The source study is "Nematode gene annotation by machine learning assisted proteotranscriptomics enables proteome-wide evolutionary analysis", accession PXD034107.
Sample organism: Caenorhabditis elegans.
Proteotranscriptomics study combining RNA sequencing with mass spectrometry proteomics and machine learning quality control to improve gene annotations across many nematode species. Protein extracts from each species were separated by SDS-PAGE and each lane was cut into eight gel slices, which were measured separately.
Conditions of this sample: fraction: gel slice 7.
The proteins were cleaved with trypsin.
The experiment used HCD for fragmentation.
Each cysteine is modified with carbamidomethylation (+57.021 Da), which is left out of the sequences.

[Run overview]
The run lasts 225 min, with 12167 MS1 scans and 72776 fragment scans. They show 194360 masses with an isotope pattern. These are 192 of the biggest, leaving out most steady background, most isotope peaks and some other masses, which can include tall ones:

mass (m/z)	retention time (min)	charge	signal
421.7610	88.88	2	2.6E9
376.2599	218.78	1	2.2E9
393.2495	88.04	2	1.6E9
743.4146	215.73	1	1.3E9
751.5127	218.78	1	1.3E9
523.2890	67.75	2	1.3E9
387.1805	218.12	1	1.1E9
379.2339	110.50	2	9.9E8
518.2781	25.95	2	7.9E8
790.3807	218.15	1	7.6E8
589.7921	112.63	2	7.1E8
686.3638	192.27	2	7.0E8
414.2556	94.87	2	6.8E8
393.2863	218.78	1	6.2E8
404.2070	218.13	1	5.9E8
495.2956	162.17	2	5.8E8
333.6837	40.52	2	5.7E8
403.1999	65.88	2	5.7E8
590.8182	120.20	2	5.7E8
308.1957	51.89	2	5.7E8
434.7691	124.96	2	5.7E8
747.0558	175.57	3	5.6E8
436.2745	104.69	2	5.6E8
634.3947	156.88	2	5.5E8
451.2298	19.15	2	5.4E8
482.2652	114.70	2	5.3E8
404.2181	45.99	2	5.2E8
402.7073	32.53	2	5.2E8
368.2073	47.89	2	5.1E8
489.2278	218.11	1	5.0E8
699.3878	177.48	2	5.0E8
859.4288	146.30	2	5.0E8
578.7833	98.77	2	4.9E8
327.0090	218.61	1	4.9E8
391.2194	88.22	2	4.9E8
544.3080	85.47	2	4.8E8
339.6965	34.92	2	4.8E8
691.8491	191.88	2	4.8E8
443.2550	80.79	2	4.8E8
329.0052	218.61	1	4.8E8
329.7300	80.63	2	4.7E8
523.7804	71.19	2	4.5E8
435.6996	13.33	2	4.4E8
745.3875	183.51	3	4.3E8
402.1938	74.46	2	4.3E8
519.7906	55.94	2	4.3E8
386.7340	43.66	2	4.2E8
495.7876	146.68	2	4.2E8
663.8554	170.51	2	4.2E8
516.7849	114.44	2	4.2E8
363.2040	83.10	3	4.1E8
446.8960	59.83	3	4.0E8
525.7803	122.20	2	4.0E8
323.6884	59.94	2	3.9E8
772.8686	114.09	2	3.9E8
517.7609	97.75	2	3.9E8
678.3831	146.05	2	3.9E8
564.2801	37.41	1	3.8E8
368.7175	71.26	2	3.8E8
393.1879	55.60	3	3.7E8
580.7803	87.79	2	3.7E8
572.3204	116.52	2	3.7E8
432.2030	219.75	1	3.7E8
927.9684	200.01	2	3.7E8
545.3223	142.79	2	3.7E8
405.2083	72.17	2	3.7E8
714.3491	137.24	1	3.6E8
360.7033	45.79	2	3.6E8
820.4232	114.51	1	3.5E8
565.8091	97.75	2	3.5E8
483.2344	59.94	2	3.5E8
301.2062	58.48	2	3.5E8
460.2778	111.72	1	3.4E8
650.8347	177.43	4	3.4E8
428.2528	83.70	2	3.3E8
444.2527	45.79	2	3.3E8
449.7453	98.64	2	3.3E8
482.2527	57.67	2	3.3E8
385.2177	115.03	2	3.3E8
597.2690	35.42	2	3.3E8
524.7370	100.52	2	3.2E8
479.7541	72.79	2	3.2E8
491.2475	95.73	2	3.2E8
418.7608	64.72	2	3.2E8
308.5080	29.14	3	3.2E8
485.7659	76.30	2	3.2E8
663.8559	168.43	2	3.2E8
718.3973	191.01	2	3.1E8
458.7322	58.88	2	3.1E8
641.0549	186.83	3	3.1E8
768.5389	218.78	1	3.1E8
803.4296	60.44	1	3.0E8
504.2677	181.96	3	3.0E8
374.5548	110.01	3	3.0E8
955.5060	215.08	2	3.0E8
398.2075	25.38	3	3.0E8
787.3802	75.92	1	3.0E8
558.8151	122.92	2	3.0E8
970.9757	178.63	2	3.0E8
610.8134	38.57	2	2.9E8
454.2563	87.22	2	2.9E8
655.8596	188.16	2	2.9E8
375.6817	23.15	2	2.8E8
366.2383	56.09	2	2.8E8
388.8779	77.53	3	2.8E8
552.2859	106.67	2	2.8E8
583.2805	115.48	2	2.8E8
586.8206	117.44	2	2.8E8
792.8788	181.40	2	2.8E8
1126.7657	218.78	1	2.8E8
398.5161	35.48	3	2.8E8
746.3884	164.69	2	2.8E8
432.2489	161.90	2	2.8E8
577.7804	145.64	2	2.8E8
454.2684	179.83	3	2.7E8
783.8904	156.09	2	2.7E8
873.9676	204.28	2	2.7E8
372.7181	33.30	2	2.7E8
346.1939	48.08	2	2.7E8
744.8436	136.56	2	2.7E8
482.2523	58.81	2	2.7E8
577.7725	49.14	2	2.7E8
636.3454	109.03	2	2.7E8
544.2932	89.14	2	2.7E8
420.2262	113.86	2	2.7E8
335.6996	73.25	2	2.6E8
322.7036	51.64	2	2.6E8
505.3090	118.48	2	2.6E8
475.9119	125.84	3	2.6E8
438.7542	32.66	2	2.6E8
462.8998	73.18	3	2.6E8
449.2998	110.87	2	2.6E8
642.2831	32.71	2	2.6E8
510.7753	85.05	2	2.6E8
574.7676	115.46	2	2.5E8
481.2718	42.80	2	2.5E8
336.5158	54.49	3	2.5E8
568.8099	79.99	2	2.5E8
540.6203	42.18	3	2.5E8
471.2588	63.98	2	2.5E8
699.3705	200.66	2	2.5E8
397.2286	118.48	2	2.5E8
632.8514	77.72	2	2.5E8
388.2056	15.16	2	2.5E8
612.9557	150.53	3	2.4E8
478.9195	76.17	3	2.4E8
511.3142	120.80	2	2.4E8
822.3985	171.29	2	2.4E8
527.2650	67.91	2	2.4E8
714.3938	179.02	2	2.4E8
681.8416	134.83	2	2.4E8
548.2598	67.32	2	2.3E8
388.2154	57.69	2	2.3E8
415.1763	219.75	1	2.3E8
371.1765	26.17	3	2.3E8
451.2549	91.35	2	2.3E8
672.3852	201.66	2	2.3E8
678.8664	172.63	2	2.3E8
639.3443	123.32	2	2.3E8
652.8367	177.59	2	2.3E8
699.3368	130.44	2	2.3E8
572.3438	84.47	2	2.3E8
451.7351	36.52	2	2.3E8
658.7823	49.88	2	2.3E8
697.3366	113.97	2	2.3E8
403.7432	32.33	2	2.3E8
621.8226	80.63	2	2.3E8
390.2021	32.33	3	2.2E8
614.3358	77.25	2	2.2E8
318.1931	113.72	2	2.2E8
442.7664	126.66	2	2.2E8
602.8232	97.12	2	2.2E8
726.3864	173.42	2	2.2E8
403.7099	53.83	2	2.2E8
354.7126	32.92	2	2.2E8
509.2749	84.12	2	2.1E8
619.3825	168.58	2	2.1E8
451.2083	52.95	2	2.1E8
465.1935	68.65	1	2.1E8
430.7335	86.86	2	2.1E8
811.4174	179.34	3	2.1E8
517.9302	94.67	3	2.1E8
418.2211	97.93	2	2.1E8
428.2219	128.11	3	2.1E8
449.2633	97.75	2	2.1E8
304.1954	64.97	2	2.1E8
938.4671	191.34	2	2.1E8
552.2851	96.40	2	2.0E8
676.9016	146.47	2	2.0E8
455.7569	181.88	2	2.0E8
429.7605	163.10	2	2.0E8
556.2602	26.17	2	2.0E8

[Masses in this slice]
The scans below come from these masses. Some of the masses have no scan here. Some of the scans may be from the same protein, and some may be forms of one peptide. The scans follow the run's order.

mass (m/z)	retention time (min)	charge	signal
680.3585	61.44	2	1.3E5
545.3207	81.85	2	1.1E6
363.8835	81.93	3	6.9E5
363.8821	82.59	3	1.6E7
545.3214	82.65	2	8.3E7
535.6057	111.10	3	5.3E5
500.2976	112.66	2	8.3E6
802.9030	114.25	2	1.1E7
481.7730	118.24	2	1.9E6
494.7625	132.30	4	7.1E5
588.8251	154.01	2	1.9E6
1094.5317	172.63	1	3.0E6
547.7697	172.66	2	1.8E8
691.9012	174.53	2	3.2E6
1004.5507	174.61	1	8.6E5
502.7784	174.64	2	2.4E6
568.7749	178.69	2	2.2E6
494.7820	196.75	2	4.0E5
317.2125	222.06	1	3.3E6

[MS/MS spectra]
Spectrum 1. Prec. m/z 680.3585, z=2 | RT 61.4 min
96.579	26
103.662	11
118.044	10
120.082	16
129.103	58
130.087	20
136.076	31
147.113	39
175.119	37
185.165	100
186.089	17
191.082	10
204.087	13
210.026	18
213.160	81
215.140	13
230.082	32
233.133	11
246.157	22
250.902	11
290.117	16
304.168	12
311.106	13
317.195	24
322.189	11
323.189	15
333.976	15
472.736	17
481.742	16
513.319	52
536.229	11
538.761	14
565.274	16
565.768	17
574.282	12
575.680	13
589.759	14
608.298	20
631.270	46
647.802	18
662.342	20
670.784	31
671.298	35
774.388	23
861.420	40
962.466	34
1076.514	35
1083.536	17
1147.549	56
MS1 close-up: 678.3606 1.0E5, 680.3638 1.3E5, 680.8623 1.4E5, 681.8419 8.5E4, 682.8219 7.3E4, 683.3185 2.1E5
Candidates:
1) LVANTSNM[Oxidation]PVAAR 0.99
Protein: V-type proton ATPase catalytic subunit A (vha-13, Q9XW92, Caenorhabditis elegans)
Assigned peaks: y1 = 175.119, y2 = 246.157, y3 = 317.195, y5 = 513.319, y7 = 774.388, y8 = 861.420, y9 = 962.466, y9^2+ = 481.742, y10 = 1076.514, y10^2+ = 538.761, y11 = 1147.549, y11^2+ = 574.282, b2 = 213.160, y9-H2O^2+ = 472.736, y11-H2O^2+ = 565.274, y11-NH3^2+ = 565.768, a2 = 185.165, int(AN) = 186.089

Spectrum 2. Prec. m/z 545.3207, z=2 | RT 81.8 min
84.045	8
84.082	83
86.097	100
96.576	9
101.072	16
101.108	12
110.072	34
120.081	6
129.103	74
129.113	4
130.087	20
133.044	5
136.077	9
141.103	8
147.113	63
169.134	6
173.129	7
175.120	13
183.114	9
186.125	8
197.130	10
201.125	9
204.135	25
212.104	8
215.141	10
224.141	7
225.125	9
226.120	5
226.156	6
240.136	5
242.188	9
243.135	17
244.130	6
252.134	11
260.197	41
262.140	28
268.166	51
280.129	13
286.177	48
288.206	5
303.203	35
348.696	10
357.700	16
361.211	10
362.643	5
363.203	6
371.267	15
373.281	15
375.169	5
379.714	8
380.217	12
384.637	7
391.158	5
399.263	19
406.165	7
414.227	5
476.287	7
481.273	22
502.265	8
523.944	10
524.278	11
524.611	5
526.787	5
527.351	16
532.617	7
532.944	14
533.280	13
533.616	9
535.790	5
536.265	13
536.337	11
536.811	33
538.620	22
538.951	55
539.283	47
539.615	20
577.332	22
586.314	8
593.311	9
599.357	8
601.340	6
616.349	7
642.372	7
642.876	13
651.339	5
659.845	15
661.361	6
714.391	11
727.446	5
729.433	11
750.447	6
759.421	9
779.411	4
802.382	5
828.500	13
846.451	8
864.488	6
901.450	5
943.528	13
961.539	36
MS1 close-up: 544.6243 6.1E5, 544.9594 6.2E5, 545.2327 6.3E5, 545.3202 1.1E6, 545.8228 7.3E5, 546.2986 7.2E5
Candidates:
1) KPNYLIVDK 0.99
Protein: Probable V-type proton ATPase subunit F (vha-9, Q23680, Caenorhabditis elegans)
Assigned peaks: y1 = 147.113, y2 = 262.140, y3 = 361.211, y6 = 750.447, y7 = 864.488, y8 = 961.539, y8^2+ = 481.273, b2 = 226.156, b4^2+ = 252.134, b5 = 616.349, b6 = 729.433, b7 = 828.500, b8 = 943.528, y1-H2O = 129.103, y1-NH3 = 130.087, y2-H2O = 244.130, a1 = 101.108, prec-NH3^2+ = 536.811, int(PNY) = 375.169, int(PNYLI) = 601.340, immonium K-NH3 = 84.082, immonium L/I = 86.097, immonium Y = 136.077

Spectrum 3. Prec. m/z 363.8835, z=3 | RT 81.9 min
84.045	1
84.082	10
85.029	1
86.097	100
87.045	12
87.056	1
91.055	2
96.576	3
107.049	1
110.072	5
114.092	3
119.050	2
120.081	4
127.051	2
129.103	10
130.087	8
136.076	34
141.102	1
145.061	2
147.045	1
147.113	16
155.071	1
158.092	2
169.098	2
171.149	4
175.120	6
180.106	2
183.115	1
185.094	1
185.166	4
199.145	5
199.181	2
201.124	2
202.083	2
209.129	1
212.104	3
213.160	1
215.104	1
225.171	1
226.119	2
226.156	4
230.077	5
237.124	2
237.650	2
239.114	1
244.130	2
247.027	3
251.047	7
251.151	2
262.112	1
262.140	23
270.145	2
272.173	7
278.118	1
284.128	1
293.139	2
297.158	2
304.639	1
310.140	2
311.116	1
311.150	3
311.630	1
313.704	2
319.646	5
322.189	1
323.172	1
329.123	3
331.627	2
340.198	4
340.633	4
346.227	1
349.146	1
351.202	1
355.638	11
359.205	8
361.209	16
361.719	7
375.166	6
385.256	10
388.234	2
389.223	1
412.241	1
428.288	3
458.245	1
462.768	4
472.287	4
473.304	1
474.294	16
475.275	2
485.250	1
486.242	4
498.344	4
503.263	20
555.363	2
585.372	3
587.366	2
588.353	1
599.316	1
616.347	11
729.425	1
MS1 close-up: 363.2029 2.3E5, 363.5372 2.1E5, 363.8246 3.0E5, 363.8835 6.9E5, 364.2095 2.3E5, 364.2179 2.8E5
The same neutral mass as scan 2, at another charge and at about the same time. Shared peaks include scan 2's b2, b5, b6, y1, y2 and y3.
Candidates:
1) KPNYLIVDK 0.99
Protein: Probable V-type proton ATPase subunit F (vha-9, Q23680, Caenorhabditis elegans)
Assigned peaks: y1 = 147.113, y2 = 262.140, y3 = 361.209, y4 = 474.294, y4^2+ = 237.650, b2 = 226.156, b3 = 340.198, b4 = 503.263, b5 = 616.347, b6 = 729.425, y1-H2O = 129.103, y1-NH3 = 130.087, y2-H2O = 244.130, b2-NH3 = 209.129, b3-H2O = 322.189, b3-NH3 = 323.172, b4-H2O = 485.250, b4-NH3 = 486.242, b5-NH3 = 599.316, a5 = 588.353, int(IV-CO) = 185.166, int(PN) = 212.104, int(IV) = 213.160, int(VD) = 215.104, int(PNY) = 375.166, immonium K-NH3 = 84.082, immonium L/I = 86.097, immonium N = 87.056, immonium Y = 136.076

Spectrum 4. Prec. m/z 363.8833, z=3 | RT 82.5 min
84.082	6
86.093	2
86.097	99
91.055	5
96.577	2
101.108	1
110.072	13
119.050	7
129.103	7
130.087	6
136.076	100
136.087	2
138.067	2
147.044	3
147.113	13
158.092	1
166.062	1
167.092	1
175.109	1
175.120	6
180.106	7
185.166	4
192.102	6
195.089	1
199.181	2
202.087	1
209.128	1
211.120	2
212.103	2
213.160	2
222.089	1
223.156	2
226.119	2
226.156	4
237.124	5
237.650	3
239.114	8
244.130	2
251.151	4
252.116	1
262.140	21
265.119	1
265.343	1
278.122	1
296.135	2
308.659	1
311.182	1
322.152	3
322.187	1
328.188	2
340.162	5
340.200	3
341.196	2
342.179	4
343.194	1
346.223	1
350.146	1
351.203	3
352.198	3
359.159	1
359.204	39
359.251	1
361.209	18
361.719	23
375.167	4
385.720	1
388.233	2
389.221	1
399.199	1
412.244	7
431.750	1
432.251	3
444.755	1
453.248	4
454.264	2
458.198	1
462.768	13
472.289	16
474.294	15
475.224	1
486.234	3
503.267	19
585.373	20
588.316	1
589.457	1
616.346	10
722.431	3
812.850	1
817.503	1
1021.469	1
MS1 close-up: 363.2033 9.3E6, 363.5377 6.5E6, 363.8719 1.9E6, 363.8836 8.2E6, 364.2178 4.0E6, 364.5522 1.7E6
The same precursor as scan 3. Shared peaks include scan 3's b3, b4, b5, y1, y2, y3, y4 and y4^2+.
Candidates:
1) KPNYLIVDK 0.99
Protein: Probable V-type proton ATPase subunit F (vha-9, Q23680, Caenorhabditis elegans)
Assigned peaks: y1 = 147.113, y2 = 262.140, y3 = 361.209, y4 = 474.294, y4^2+ = 237.650, b2 = 226.156, b3 = 340.200, b4 = 503.267, b5 = 616.346, y1-H2O = 129.103, y1-NH3 = 130.087, y2-H2O = 244.130, y3-H2O = 343.194, b2-NH3 = 209.128, b3-H2O = 322.187, b4-NH3 = 486.234, a1 = 101.108, int(IV-CO) = 185.166, int(PN) = 212.103, int(IV) = 213.160, int(IVD) = 328.188, int(PNY) = 375.167, immonium K-NH3 = 84.082, immonium L/I = 86.097, immonium Y = 136.076

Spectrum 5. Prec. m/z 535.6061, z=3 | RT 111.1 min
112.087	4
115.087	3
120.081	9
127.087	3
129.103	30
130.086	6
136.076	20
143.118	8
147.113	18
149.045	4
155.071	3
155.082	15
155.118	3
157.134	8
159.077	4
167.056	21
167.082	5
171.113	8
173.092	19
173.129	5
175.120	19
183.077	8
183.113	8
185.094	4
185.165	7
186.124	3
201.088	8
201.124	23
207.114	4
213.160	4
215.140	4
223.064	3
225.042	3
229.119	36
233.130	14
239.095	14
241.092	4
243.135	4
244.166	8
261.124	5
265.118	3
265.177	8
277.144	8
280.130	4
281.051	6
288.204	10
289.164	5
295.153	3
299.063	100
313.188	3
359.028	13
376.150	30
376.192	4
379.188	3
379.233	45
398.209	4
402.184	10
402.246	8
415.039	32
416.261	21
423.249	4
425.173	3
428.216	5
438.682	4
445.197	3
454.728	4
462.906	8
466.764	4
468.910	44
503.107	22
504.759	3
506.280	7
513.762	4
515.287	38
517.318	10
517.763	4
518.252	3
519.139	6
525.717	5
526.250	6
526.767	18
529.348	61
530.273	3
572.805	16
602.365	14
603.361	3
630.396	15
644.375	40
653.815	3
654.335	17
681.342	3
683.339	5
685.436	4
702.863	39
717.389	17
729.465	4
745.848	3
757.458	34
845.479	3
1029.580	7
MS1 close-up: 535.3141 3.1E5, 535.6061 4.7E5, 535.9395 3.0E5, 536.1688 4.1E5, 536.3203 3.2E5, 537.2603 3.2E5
Candidates:
1) EAPYDPSKDSILNR 0.99
Protein: Probable V-type proton ATPase subunit F (vha-9, Q23680, Caenorhabditis elegans)
Assigned peaks: y1 = 175.120, y2 = 289.164, y3 = 402.246, y5 = 602.365, y6 = 717.389, y7 = 845.479, y7^2+ = 423.249, y8^2+ = 466.764, y9 = 1029.580, y9^2+ = 515.287, y10^2+ = 572.805, y11^2+ = 654.335, y12^2+ = 702.863, y12^3+ = 468.910, b2 = 201.088, y9-H2O^2+ = 506.280, b2-H2O = 183.077, b3-H2O = 280.130, a2 = 173.092, int(PSK) = 313.188, int(PYD) = 376.150, int(DPSK) = 428.216, immonium R-NH3 = 112.087, immonium Y = 136.076

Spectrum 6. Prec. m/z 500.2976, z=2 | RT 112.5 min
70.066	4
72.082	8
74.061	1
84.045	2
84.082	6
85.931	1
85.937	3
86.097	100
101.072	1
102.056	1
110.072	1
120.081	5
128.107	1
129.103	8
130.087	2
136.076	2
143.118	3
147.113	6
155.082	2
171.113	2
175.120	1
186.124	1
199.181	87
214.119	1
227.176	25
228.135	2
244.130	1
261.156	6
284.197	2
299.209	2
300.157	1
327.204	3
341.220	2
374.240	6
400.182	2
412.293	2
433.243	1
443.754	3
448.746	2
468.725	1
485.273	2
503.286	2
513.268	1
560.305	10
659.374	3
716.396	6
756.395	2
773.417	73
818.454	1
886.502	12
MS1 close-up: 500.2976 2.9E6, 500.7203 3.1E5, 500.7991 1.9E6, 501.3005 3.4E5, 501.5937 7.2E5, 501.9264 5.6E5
Candidates:
1) LLGGVGELNK 0.99
Protein: Probable V-type proton ATPase subunit F (vha-9, Q23680, Caenorhabditis elegans)
Assigned peaks: y1 = 147.113, y2 = 261.156, y3 = 374.240, y4 = 503.286, y5 = 560.305, y6 = 659.374, y7 = 716.396, y8 = 773.417, y9 = 886.502, y9^2+ = 443.754, b2 = 227.176, b3 = 284.197, b4 = 341.220, y1-H2O = 129.103, y1-NH3 = 130.087, y2-NH3 = 244.130, y4-H2O = 485.273, y8-NH3 = 756.395, a2 = 199.181, int(LG-CO) = 143.118, int(LG) = 171.113, int(GGV) = 214.119, int(LN) = 228.135, int(GEL) = 300.157, int(LGGV) = 327.204, immonium V = 72.082, immonium E-H2O = 84.045, immonium K-NH3 = 84.082, immonium L/I = 86.097, immonium E = 102.056

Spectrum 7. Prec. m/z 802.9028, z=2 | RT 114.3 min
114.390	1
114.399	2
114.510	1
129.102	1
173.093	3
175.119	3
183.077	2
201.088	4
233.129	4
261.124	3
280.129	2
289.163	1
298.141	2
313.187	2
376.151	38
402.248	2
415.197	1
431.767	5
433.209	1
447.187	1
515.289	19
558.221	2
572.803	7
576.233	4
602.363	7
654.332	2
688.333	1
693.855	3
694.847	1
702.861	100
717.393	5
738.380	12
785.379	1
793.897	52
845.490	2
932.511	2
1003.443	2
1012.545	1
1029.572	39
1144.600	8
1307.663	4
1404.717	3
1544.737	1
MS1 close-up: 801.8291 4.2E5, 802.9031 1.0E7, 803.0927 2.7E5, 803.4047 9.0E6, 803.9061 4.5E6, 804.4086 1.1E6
Same neutral mass as scan 5, in a different charge state, but 3 min later. The peaks in common include scan 5's y5, y6, y7, y9, y9^2+, y10^2+, y11^2+ and y12^2+.
Candidates:
1) EAPYDPSKDSILNR 0.99
Protein: Probable V-type proton ATPase subunit F (vha-9, Q23680, Caenorhabditis elegans)
Assigned peaks: y1 = 175.119, y2 = 289.163, y3 = 402.248, y5 = 602.363, y6 = 717.393, y7 = 845.490, y8 = 932.511, y9 = 1029.572, y9^2+ = 515.289, y10 = 1144.600, y10^2+ = 572.803, y11 = 1307.663, y11^2+ = 654.332, y12 = 1404.717, y12^2+ = 702.861, y13^2+ = 738.380, b2 = 201.088, b3 = 298.141, b5 = 576.233, b9 = 1003.443, y9-NH3 = 1012.545, y12-H2O^2+ = 693.855, b2-H2O = 183.077, b3-H2O = 280.129, b5-H2O = 558.221, a2 = 173.093, prec-H2O^2+ = 793.897, int(PY-CO) = 233.129, int(PY) = 261.124, int(PSK) = 313.187, int(PYD) = 376.151, int(APYD) = 447.187, int(PYDPSK) = 688.333

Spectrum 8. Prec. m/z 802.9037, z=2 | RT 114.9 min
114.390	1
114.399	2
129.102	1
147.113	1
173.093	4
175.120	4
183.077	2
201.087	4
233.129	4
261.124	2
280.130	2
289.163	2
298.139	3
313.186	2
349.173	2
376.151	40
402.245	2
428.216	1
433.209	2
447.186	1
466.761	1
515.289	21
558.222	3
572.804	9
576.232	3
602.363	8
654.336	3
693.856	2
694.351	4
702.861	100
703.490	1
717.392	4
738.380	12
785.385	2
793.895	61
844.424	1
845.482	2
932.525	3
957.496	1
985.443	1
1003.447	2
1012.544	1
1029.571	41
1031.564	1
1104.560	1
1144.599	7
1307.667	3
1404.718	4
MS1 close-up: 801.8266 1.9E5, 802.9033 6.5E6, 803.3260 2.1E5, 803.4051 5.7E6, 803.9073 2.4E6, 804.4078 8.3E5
The same precursor as scan 7. Recurring here: scan 7's y9^2+, y10, y10^2+, y11, y11^2+, y12, y12^2+ and y13^2+.
Candidates:
1) EAPYDPSKDSILNR 0.99
Protein: Probable V-type proton ATPase subunit F (vha-9, Q23680, Caenorhabditis elegans)
Assigned peaks: y1 = 175.120, y2 = 289.163, y3 = 402.245, y5 = 602.363, y6 = 717.392, y7 = 845.482, y8 = 932.525, y8^2+ = 466.761, y9 = 1029.571, y9^2+ = 515.289, y10 = 1144.599, y10^2+ = 572.804, y11 = 1307.667, y11^2+ = 654.336, y12 = 1404.718, y12^2+ = 702.861, y13^2+ = 738.380, b2 = 201.087, b3 = 298.139, b5 = 576.232, b9 = 1003.447, y9-NH3 = 1012.544, y12-H2O^2+ = 693.856, y12-NH3^2+ = 694.351, b2-H2O = 183.077, b3-H2O = 280.130, b5-H2O = 558.222, a2 = 173.093, prec-H2O^2+ = 793.895, int(PY-CO) = 233.129, int(PY) = 261.124, int(PSK) = 313.186, int(PYD) = 376.151, int(DPSK) = 428.216, int(APYD) = 447.186

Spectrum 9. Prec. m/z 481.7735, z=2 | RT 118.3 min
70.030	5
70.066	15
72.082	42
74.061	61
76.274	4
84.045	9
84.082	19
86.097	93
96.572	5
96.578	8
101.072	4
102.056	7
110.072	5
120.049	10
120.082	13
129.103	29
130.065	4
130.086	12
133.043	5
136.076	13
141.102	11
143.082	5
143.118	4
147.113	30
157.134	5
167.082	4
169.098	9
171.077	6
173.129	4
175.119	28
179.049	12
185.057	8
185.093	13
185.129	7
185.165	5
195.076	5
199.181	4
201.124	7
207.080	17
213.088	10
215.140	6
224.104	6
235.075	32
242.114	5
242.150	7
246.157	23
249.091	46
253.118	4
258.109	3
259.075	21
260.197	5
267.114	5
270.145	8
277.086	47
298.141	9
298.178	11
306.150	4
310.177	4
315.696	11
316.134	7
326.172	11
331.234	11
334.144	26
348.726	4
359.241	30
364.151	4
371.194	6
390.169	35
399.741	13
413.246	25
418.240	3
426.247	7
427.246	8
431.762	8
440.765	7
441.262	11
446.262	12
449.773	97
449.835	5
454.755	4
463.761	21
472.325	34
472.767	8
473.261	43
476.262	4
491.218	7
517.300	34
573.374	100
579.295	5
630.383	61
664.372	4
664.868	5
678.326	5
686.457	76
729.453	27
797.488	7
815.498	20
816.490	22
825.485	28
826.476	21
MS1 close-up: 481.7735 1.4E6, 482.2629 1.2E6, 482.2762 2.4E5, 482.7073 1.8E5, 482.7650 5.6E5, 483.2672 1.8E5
Candidates:
1) M[Oxidation]ELTLIAR 0.99
Protein: Vesicle-trafficking protein SEC22b (sec-22, Q94241, Caenorhabditis elegans)
Assigned peaks: y1 = 175.119, y2 = 246.157, y3 = 359.241, y4 = 472.325, y5 = 573.374, y6 = 686.457, y7 = 815.498, b2 = 277.086, b3 = 390.169, b4 = 491.218, y7-H2O = 797.488, y7-NH3^2+ = 399.741, b2-CH4SO = 213.088, b2-H2O = 259.075, b3-CH4SO = 326.172, a1 = 120.049, a2 = 249.091, prec-CH4SO^2+ = 449.773, prec-H2O^2+ = 472.767, prec-NH3^2+ = 473.261, immonium T = 74.061, immonium E-H2O = 84.045, immonium L/I = 86.097, immonium E = 102.056

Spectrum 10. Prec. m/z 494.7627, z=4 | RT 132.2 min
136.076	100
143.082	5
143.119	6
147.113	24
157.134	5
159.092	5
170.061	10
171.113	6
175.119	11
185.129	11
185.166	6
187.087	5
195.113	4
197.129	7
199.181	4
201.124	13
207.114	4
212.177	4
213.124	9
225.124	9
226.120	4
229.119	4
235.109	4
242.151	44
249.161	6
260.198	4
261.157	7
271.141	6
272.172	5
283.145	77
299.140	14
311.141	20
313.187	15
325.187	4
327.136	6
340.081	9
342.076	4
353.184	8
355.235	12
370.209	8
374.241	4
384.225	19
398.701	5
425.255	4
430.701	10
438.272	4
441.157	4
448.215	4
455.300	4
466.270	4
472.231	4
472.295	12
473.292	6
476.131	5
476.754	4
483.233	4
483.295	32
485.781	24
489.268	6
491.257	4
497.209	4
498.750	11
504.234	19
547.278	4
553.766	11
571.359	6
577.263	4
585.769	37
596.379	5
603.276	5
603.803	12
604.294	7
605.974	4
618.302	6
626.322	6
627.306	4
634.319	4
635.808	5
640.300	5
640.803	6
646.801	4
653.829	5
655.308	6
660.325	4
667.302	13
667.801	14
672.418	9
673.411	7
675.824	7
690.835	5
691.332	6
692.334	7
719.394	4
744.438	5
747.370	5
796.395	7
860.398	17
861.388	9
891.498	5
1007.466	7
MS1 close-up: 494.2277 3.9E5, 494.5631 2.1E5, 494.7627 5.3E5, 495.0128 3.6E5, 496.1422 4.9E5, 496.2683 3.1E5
Candidates:
1) ALQGLIWEEAYQRGDVK 0.30
2) something else 0.70
Assigned peaks: y1 = 147.113, y11^2+ = 690.835, y12^2+ = 747.370, b2 = 185.129, b3 = 313.187, b4 = 370.209, b5 = 483.295, b6 = 596.379, b4-NH3 = 353.184, b5-NH3 = 466.270, a2 = 157.134, a5 = 455.300, immonium Y = 136.076, immonium W = 159.092, y11^2+ isotope = 691.332

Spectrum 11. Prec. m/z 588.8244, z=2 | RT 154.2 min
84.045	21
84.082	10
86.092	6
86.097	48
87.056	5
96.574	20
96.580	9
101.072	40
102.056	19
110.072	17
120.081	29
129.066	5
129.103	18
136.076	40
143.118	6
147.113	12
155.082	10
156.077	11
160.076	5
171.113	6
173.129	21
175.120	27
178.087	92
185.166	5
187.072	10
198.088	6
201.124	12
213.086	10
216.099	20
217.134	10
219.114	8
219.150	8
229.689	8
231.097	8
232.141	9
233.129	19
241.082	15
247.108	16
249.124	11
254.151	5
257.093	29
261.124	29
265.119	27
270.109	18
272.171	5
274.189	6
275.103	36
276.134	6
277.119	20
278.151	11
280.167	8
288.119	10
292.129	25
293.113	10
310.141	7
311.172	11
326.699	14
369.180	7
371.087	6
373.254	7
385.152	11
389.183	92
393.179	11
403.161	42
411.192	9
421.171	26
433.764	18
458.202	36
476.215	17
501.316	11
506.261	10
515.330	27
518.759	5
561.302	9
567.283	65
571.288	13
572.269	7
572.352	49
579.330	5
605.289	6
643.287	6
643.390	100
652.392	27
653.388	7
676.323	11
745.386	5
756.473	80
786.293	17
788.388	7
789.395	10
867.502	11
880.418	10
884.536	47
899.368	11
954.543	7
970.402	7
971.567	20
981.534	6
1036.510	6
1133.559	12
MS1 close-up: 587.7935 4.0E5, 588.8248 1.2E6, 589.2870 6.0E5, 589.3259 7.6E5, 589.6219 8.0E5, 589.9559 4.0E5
Candidates:
1) [Acetyl]-YSQIAAQVVR 0.90
Protein: Putative ATP synthase subunit epsilon, mitochondrial (R05D3.6, P34539, Caenorhabditis elegans)
Assigned peaks: y1 = 175.120, y2 = 274.189, y3 = 373.254, y4 = 501.316, y5 = 572.352, y6 = 643.390, y7 = 756.473, y8 = 884.536, y9 = 971.567, b2 = 293.113, b3 = 421.171, b5 = 605.289, b6 = 676.323, y8-NH3 = 867.502, y9-NH3 = 954.543, b2-H2O = 275.103, b3-H2O = 403.161, a1 = 178.087, a2 = 265.119, a3 = 393.179, immonium Q-NH3 = 84.045, immonium L/I = 86.097, immonium Q = 101.072, immonium Y = 136.076

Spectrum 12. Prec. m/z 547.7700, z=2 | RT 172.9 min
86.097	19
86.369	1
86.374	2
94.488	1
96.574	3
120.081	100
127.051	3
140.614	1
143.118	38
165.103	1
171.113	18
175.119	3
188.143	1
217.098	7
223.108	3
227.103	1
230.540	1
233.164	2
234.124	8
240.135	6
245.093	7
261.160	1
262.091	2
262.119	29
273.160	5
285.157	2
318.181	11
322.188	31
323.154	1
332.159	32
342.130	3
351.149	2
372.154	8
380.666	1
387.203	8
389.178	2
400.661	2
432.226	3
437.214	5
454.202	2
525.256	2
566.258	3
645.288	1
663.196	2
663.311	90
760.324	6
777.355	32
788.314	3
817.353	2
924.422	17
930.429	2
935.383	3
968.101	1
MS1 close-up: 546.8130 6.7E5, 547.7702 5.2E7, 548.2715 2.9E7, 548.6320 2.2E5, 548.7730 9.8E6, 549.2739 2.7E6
Candidates:
1) GLFNPEDFR 0.99
Protein: Probable V-type proton ATPase subunit F (vha-9, Q23680, Caenorhabditis elegans)
Assigned peaks: y1 = 175.119, y2 = 322.188, y3 = 437.214, y4 = 566.258, y5 = 663.311, y5^2+ = 332.159, y6 = 777.355, y6^2+ = 389.178, y7 = 924.422, b2 = 171.113, b3 = 318.181, b4 = 432.226, y5-H2O^2+ = 323.154, y6-NH3 = 760.324, y6-NH3^2+ = 380.666, y7-NH3^2+ = 454.202, a2 = 143.118, int(PE) = 227.103, int(LF-CO) = 233.164, int(FN-CO) = 234.124, int(LF) = 261.160, int(FN) = 262.119, int(PED) = 342.130, immonium L/I = 86.097, immonium F = 120.081

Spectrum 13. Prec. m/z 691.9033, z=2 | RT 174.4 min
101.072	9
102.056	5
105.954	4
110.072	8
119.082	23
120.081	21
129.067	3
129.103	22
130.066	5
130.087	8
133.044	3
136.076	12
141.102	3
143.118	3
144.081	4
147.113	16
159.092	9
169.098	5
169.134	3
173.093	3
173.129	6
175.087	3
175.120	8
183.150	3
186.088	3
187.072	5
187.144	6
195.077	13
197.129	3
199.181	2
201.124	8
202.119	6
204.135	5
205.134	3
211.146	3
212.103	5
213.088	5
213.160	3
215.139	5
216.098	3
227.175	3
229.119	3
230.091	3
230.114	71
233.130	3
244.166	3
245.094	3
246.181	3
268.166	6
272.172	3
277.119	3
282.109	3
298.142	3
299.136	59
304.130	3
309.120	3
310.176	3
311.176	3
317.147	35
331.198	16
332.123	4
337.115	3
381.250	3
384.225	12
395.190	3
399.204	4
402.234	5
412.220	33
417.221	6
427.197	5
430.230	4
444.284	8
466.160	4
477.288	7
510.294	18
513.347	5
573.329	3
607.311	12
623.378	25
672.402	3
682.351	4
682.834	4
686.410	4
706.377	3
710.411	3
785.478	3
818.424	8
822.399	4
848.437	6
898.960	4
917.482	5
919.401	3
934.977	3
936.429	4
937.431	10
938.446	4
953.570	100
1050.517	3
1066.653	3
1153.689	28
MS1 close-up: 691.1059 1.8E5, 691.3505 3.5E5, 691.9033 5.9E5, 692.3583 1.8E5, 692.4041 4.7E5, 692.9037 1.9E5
Candidates:
1) TQSIPAVLEIPSK 0.99
Protein: Probable V-type proton ATPase subunit F (vha-9, Q23680, Caenorhabditis elegans)
Assigned peaks: y1 = 147.113, y3 = 331.198, y4 = 444.284, y5 = 573.329, y6 = 686.410, y7 = 785.478, y9 = 953.570, y9^2+ = 477.288, y10 = 1066.653, y11 = 1153.689, b2 = 230.114, b3 = 317.147, b4 = 430.230, y1-H2O = 129.103, y1-NH3 = 130.087, b2-H2O = 212.103, b2-NH3 = 213.088, b3-H2O = 299.136, b4-H2O = 412.220, a2 = 202.119, a4 = 402.234, int(PA-CO) = 141.102, int(PA) = 169.098, int(SI-CO) = 173.129, int(IP-CO) = 183.150, int(SI) = 201.124, int(IP) = 211.146, int(VL) = 213.160, int(QS) = 216.098, int(PAV) = 268.166, int(IPAV) = 381.250, int(PAVLE) = 510.294, int(PAVLEI) = 623.378, immonium Q = 101.072, immonium E = 102.056

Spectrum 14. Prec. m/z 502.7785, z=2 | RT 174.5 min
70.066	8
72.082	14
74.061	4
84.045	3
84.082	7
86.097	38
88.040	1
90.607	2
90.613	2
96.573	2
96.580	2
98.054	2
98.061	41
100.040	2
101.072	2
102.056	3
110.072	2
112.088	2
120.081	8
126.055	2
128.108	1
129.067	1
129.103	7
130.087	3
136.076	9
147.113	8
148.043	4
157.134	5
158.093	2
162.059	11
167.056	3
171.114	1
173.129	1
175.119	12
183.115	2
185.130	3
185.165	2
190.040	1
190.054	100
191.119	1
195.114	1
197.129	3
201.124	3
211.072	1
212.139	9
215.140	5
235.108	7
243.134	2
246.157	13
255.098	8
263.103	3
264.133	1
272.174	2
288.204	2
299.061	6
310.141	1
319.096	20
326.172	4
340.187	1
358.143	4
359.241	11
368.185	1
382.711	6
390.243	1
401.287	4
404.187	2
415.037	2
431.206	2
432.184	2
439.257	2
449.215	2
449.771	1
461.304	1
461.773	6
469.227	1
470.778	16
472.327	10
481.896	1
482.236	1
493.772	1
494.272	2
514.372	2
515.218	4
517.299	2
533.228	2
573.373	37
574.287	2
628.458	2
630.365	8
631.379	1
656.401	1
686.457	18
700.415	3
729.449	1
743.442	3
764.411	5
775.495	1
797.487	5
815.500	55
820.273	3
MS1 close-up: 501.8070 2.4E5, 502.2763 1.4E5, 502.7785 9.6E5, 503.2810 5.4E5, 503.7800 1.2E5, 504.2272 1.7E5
Compared with scan 9, this peptide measures about 42.01 Da heavier. The peaks in common include scan 9's y1, y2, y3, y4, y5, y6 and y7. Shifted by that mass: scan 9's b2 to 319.096, b3 to 432.184, b4 to 533.228.
Candidates:
1) [Acetyl]-M[Oxidation]ELTLIAR 0.99
Protein: Vesicle-trafficking protein SEC22b (sec-22, Q94241, Caenorhabditis elegans)
Assigned peaks: y1 = 175.119, y2 = 246.157, y3 = 359.241, y4 = 472.327, y5 = 573.373, y6 = 686.457, y7 = 815.500, b1 = 190.054, b2 = 319.096, b3 = 432.184, b4 = 533.228, y1-NH3 = 158.093, y7-H2O = 797.487, b2-CH4SO = 255.098, b3-CH4SO = 368.185, b4-CH4SO = 469.227, b4-H2O = 515.218, a1 = 162.059, a3 = 404.187, prec-CH4SO^2+ = 470.778, prec-H2O^2+ = 493.772, int(IA-CO) = 157.134, int(IA) = 185.130, int(LT-H2O) = 197.129, int(LT) = 215.140, int(EL) = 243.134, immonium T = 74.061, immonium E-H2O = 84.045, immonium L/I = 86.097, immonium E = 102.056, immonium R-NH3 = 112.088, prec-H2O^2+ isotope = 494.272

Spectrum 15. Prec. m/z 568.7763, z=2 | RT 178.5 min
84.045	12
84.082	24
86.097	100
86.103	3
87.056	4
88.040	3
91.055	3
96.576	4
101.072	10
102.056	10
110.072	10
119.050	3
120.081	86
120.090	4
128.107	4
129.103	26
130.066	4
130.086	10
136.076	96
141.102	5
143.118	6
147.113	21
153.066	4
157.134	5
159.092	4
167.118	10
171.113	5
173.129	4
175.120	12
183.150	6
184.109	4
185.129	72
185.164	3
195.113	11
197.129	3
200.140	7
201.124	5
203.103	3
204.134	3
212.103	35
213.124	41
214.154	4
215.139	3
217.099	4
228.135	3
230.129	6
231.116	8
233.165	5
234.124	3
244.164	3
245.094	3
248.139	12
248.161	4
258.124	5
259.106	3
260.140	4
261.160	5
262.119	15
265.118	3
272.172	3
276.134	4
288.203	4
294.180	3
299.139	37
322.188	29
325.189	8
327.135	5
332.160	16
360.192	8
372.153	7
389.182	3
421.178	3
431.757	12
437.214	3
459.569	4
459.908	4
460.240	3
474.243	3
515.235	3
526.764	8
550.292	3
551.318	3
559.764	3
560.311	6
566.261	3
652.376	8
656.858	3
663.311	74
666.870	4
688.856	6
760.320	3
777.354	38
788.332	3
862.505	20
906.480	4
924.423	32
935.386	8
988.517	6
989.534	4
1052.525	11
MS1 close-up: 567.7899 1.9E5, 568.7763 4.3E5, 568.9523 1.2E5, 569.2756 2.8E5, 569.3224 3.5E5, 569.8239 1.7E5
Against scan 12, the neutral mass is about 42.01 Da heavier. The peaks in common include scan 12's y2, y3, y4, y5, y5^2+, y6, y6^2+ and y7. Shifted by that mass: scan 12's b2 to 213.124, b3 to 360.192.
Candidates:
1) [Acetyl]-GLFNPEDFR 0.70
2) something else 0.30
Protein: Probable V-type proton ATPase subunit F (vha-9, Q23680, Caenorhabditis elegans), if the peptide is right
Assigned peaks: y1 = 175.120, y2 = 322.188, y3 = 437.214, y4 = 566.261, y5 = 663.311, y5^2+ = 332.160, y6 = 777.354, y6^2+ = 389.182, y7 = 924.423, b2 = 213.124, b3 = 360.192, y6-NH3 = 760.320, b2-H2O = 195.113, a2 = 185.129, prec-H2O^2+ = 559.764, int(NP-CO) = 184.109, int(NP) = 212.103, int(LF-CO) = 233.165, int(FN-CO) = 234.124, int(LF) = 261.160, int(FN) = 262.119, immonium E-H2O = 84.045, immonium L/I = 86.097, immonium N = 87.056, immonium D = 88.040, immonium E = 102.056, immonium F = 120.081

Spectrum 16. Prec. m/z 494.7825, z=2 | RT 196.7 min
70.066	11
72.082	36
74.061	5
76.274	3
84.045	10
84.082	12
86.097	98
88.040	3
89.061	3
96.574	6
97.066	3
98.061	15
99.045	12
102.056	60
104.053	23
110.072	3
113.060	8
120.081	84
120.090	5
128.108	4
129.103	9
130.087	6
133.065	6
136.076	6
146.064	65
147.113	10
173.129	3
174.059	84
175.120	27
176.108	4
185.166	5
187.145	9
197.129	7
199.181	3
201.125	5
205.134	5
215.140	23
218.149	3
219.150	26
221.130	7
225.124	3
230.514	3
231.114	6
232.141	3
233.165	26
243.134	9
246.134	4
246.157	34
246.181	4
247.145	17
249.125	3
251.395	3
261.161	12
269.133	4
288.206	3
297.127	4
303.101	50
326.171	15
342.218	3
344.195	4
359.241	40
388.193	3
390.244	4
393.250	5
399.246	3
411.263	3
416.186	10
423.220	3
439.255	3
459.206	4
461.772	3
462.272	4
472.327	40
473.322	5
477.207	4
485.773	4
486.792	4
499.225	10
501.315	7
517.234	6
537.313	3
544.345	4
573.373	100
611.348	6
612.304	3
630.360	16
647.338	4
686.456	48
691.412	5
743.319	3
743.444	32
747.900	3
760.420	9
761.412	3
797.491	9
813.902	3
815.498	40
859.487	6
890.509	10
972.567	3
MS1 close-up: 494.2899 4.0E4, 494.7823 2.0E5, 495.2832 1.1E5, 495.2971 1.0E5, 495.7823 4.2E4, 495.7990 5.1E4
Relative to scan 14, this peptide measures about 15.99 Da lighter. The peaks in common include scan 14's y1, y2, y3, y4, y5, y6 and y7. Shifted by that mass: that scan's b1 to 174.059, b2 to 303.101, b3 to 416.186, b4 to 517.234.
Candidates:
1) [Acetyl]-MELTLIAR 0.99
Protein: Vesicle-trafficking protein SEC22b (sec-22, Q94241, Caenorhabditis elegans)
Assigned peaks: y1 = 175.120, y2 = 246.157, y3 = 359.241, y4 = 472.327, y5 = 573.373, y6 = 686.456, y7 = 815.498, b1 = 174.059, b2 = 303.101, b3 = 416.186, b4 = 517.234, y3-NH3 = 342.218, y7-H2O = 797.491, y7-H2O^2+ = 399.246, b4-H2O = 499.225, b5-H2O = 612.304, a1 = 146.064, a3 = 388.193, prec-H2O^2+ = 485.773, int(LT-CO) = 187.145, int(LT-H2O) = 197.129, int(LT) = 215.140, int(EL-H2O) = 225.124, int(EL) = 243.134, immonium T = 74.061, immonium E-H2O = 84.045, immonium L/I = 86.097, immonium E = 102.056, immonium M = 104.053

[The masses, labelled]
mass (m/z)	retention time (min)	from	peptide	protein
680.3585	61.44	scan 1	LVANTSNM[Oxidation]PVAAR	vha-13
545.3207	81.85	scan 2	KPNYLIVDK	vha-9
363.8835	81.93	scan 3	KPNYLIVDK	vha-9
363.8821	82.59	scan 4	KPNYLIVDK	vha-9
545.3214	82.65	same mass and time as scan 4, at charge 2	KPNYLIVDK	vha-9
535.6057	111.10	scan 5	EAPYDPSKDSILNR	vha-9
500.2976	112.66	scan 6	LLGGVGELNK	vha-9
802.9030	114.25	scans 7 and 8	EAPYDPSKDSILNR	vha-9
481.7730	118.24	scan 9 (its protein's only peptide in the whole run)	M[Oxidation]ELTLIAR	sec-22 (rests on one peptide)
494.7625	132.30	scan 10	ALQGLIWEEAYQRGDVK (only a guess)	-
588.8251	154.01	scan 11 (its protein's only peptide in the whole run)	[Acetyl]-YSQIAAQVVR	R05D3.6 (rests on one peptide)
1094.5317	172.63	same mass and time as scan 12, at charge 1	GLFNPEDFR	vha-9
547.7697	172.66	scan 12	GLFNPEDFR	vha-9
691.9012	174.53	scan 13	TQSIPAVLEIPSK	vha-9
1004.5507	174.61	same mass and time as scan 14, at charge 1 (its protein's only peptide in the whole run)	[Acetyl]-M[Oxidation]ELTLIAR	sec-22 (rests on one peptide)
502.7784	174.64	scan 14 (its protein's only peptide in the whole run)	[Acetyl]-M[Oxidation]ELTLIAR	sec-22 (rests on one peptide)
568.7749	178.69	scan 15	[Acetyl]-GLFNPEDFR (uncertain)	vha-9, if the peptide is right
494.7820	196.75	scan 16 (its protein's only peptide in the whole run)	[Acetyl]-MELTLIAR	sec-22 (rests on one peptide)
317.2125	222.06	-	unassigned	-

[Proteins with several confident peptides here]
- Scans 2, 3, 4, 5, 6, 7, 8, 12 and 13: 5 peptides of Probable V-type proton ATPase subunit F (vha-9, Q23680, Caenorhabditis elegans). These scans cover residues 23-32, 35-43, 84-110 and 113-121 of its 121 residues. Scan 15 may belong here too.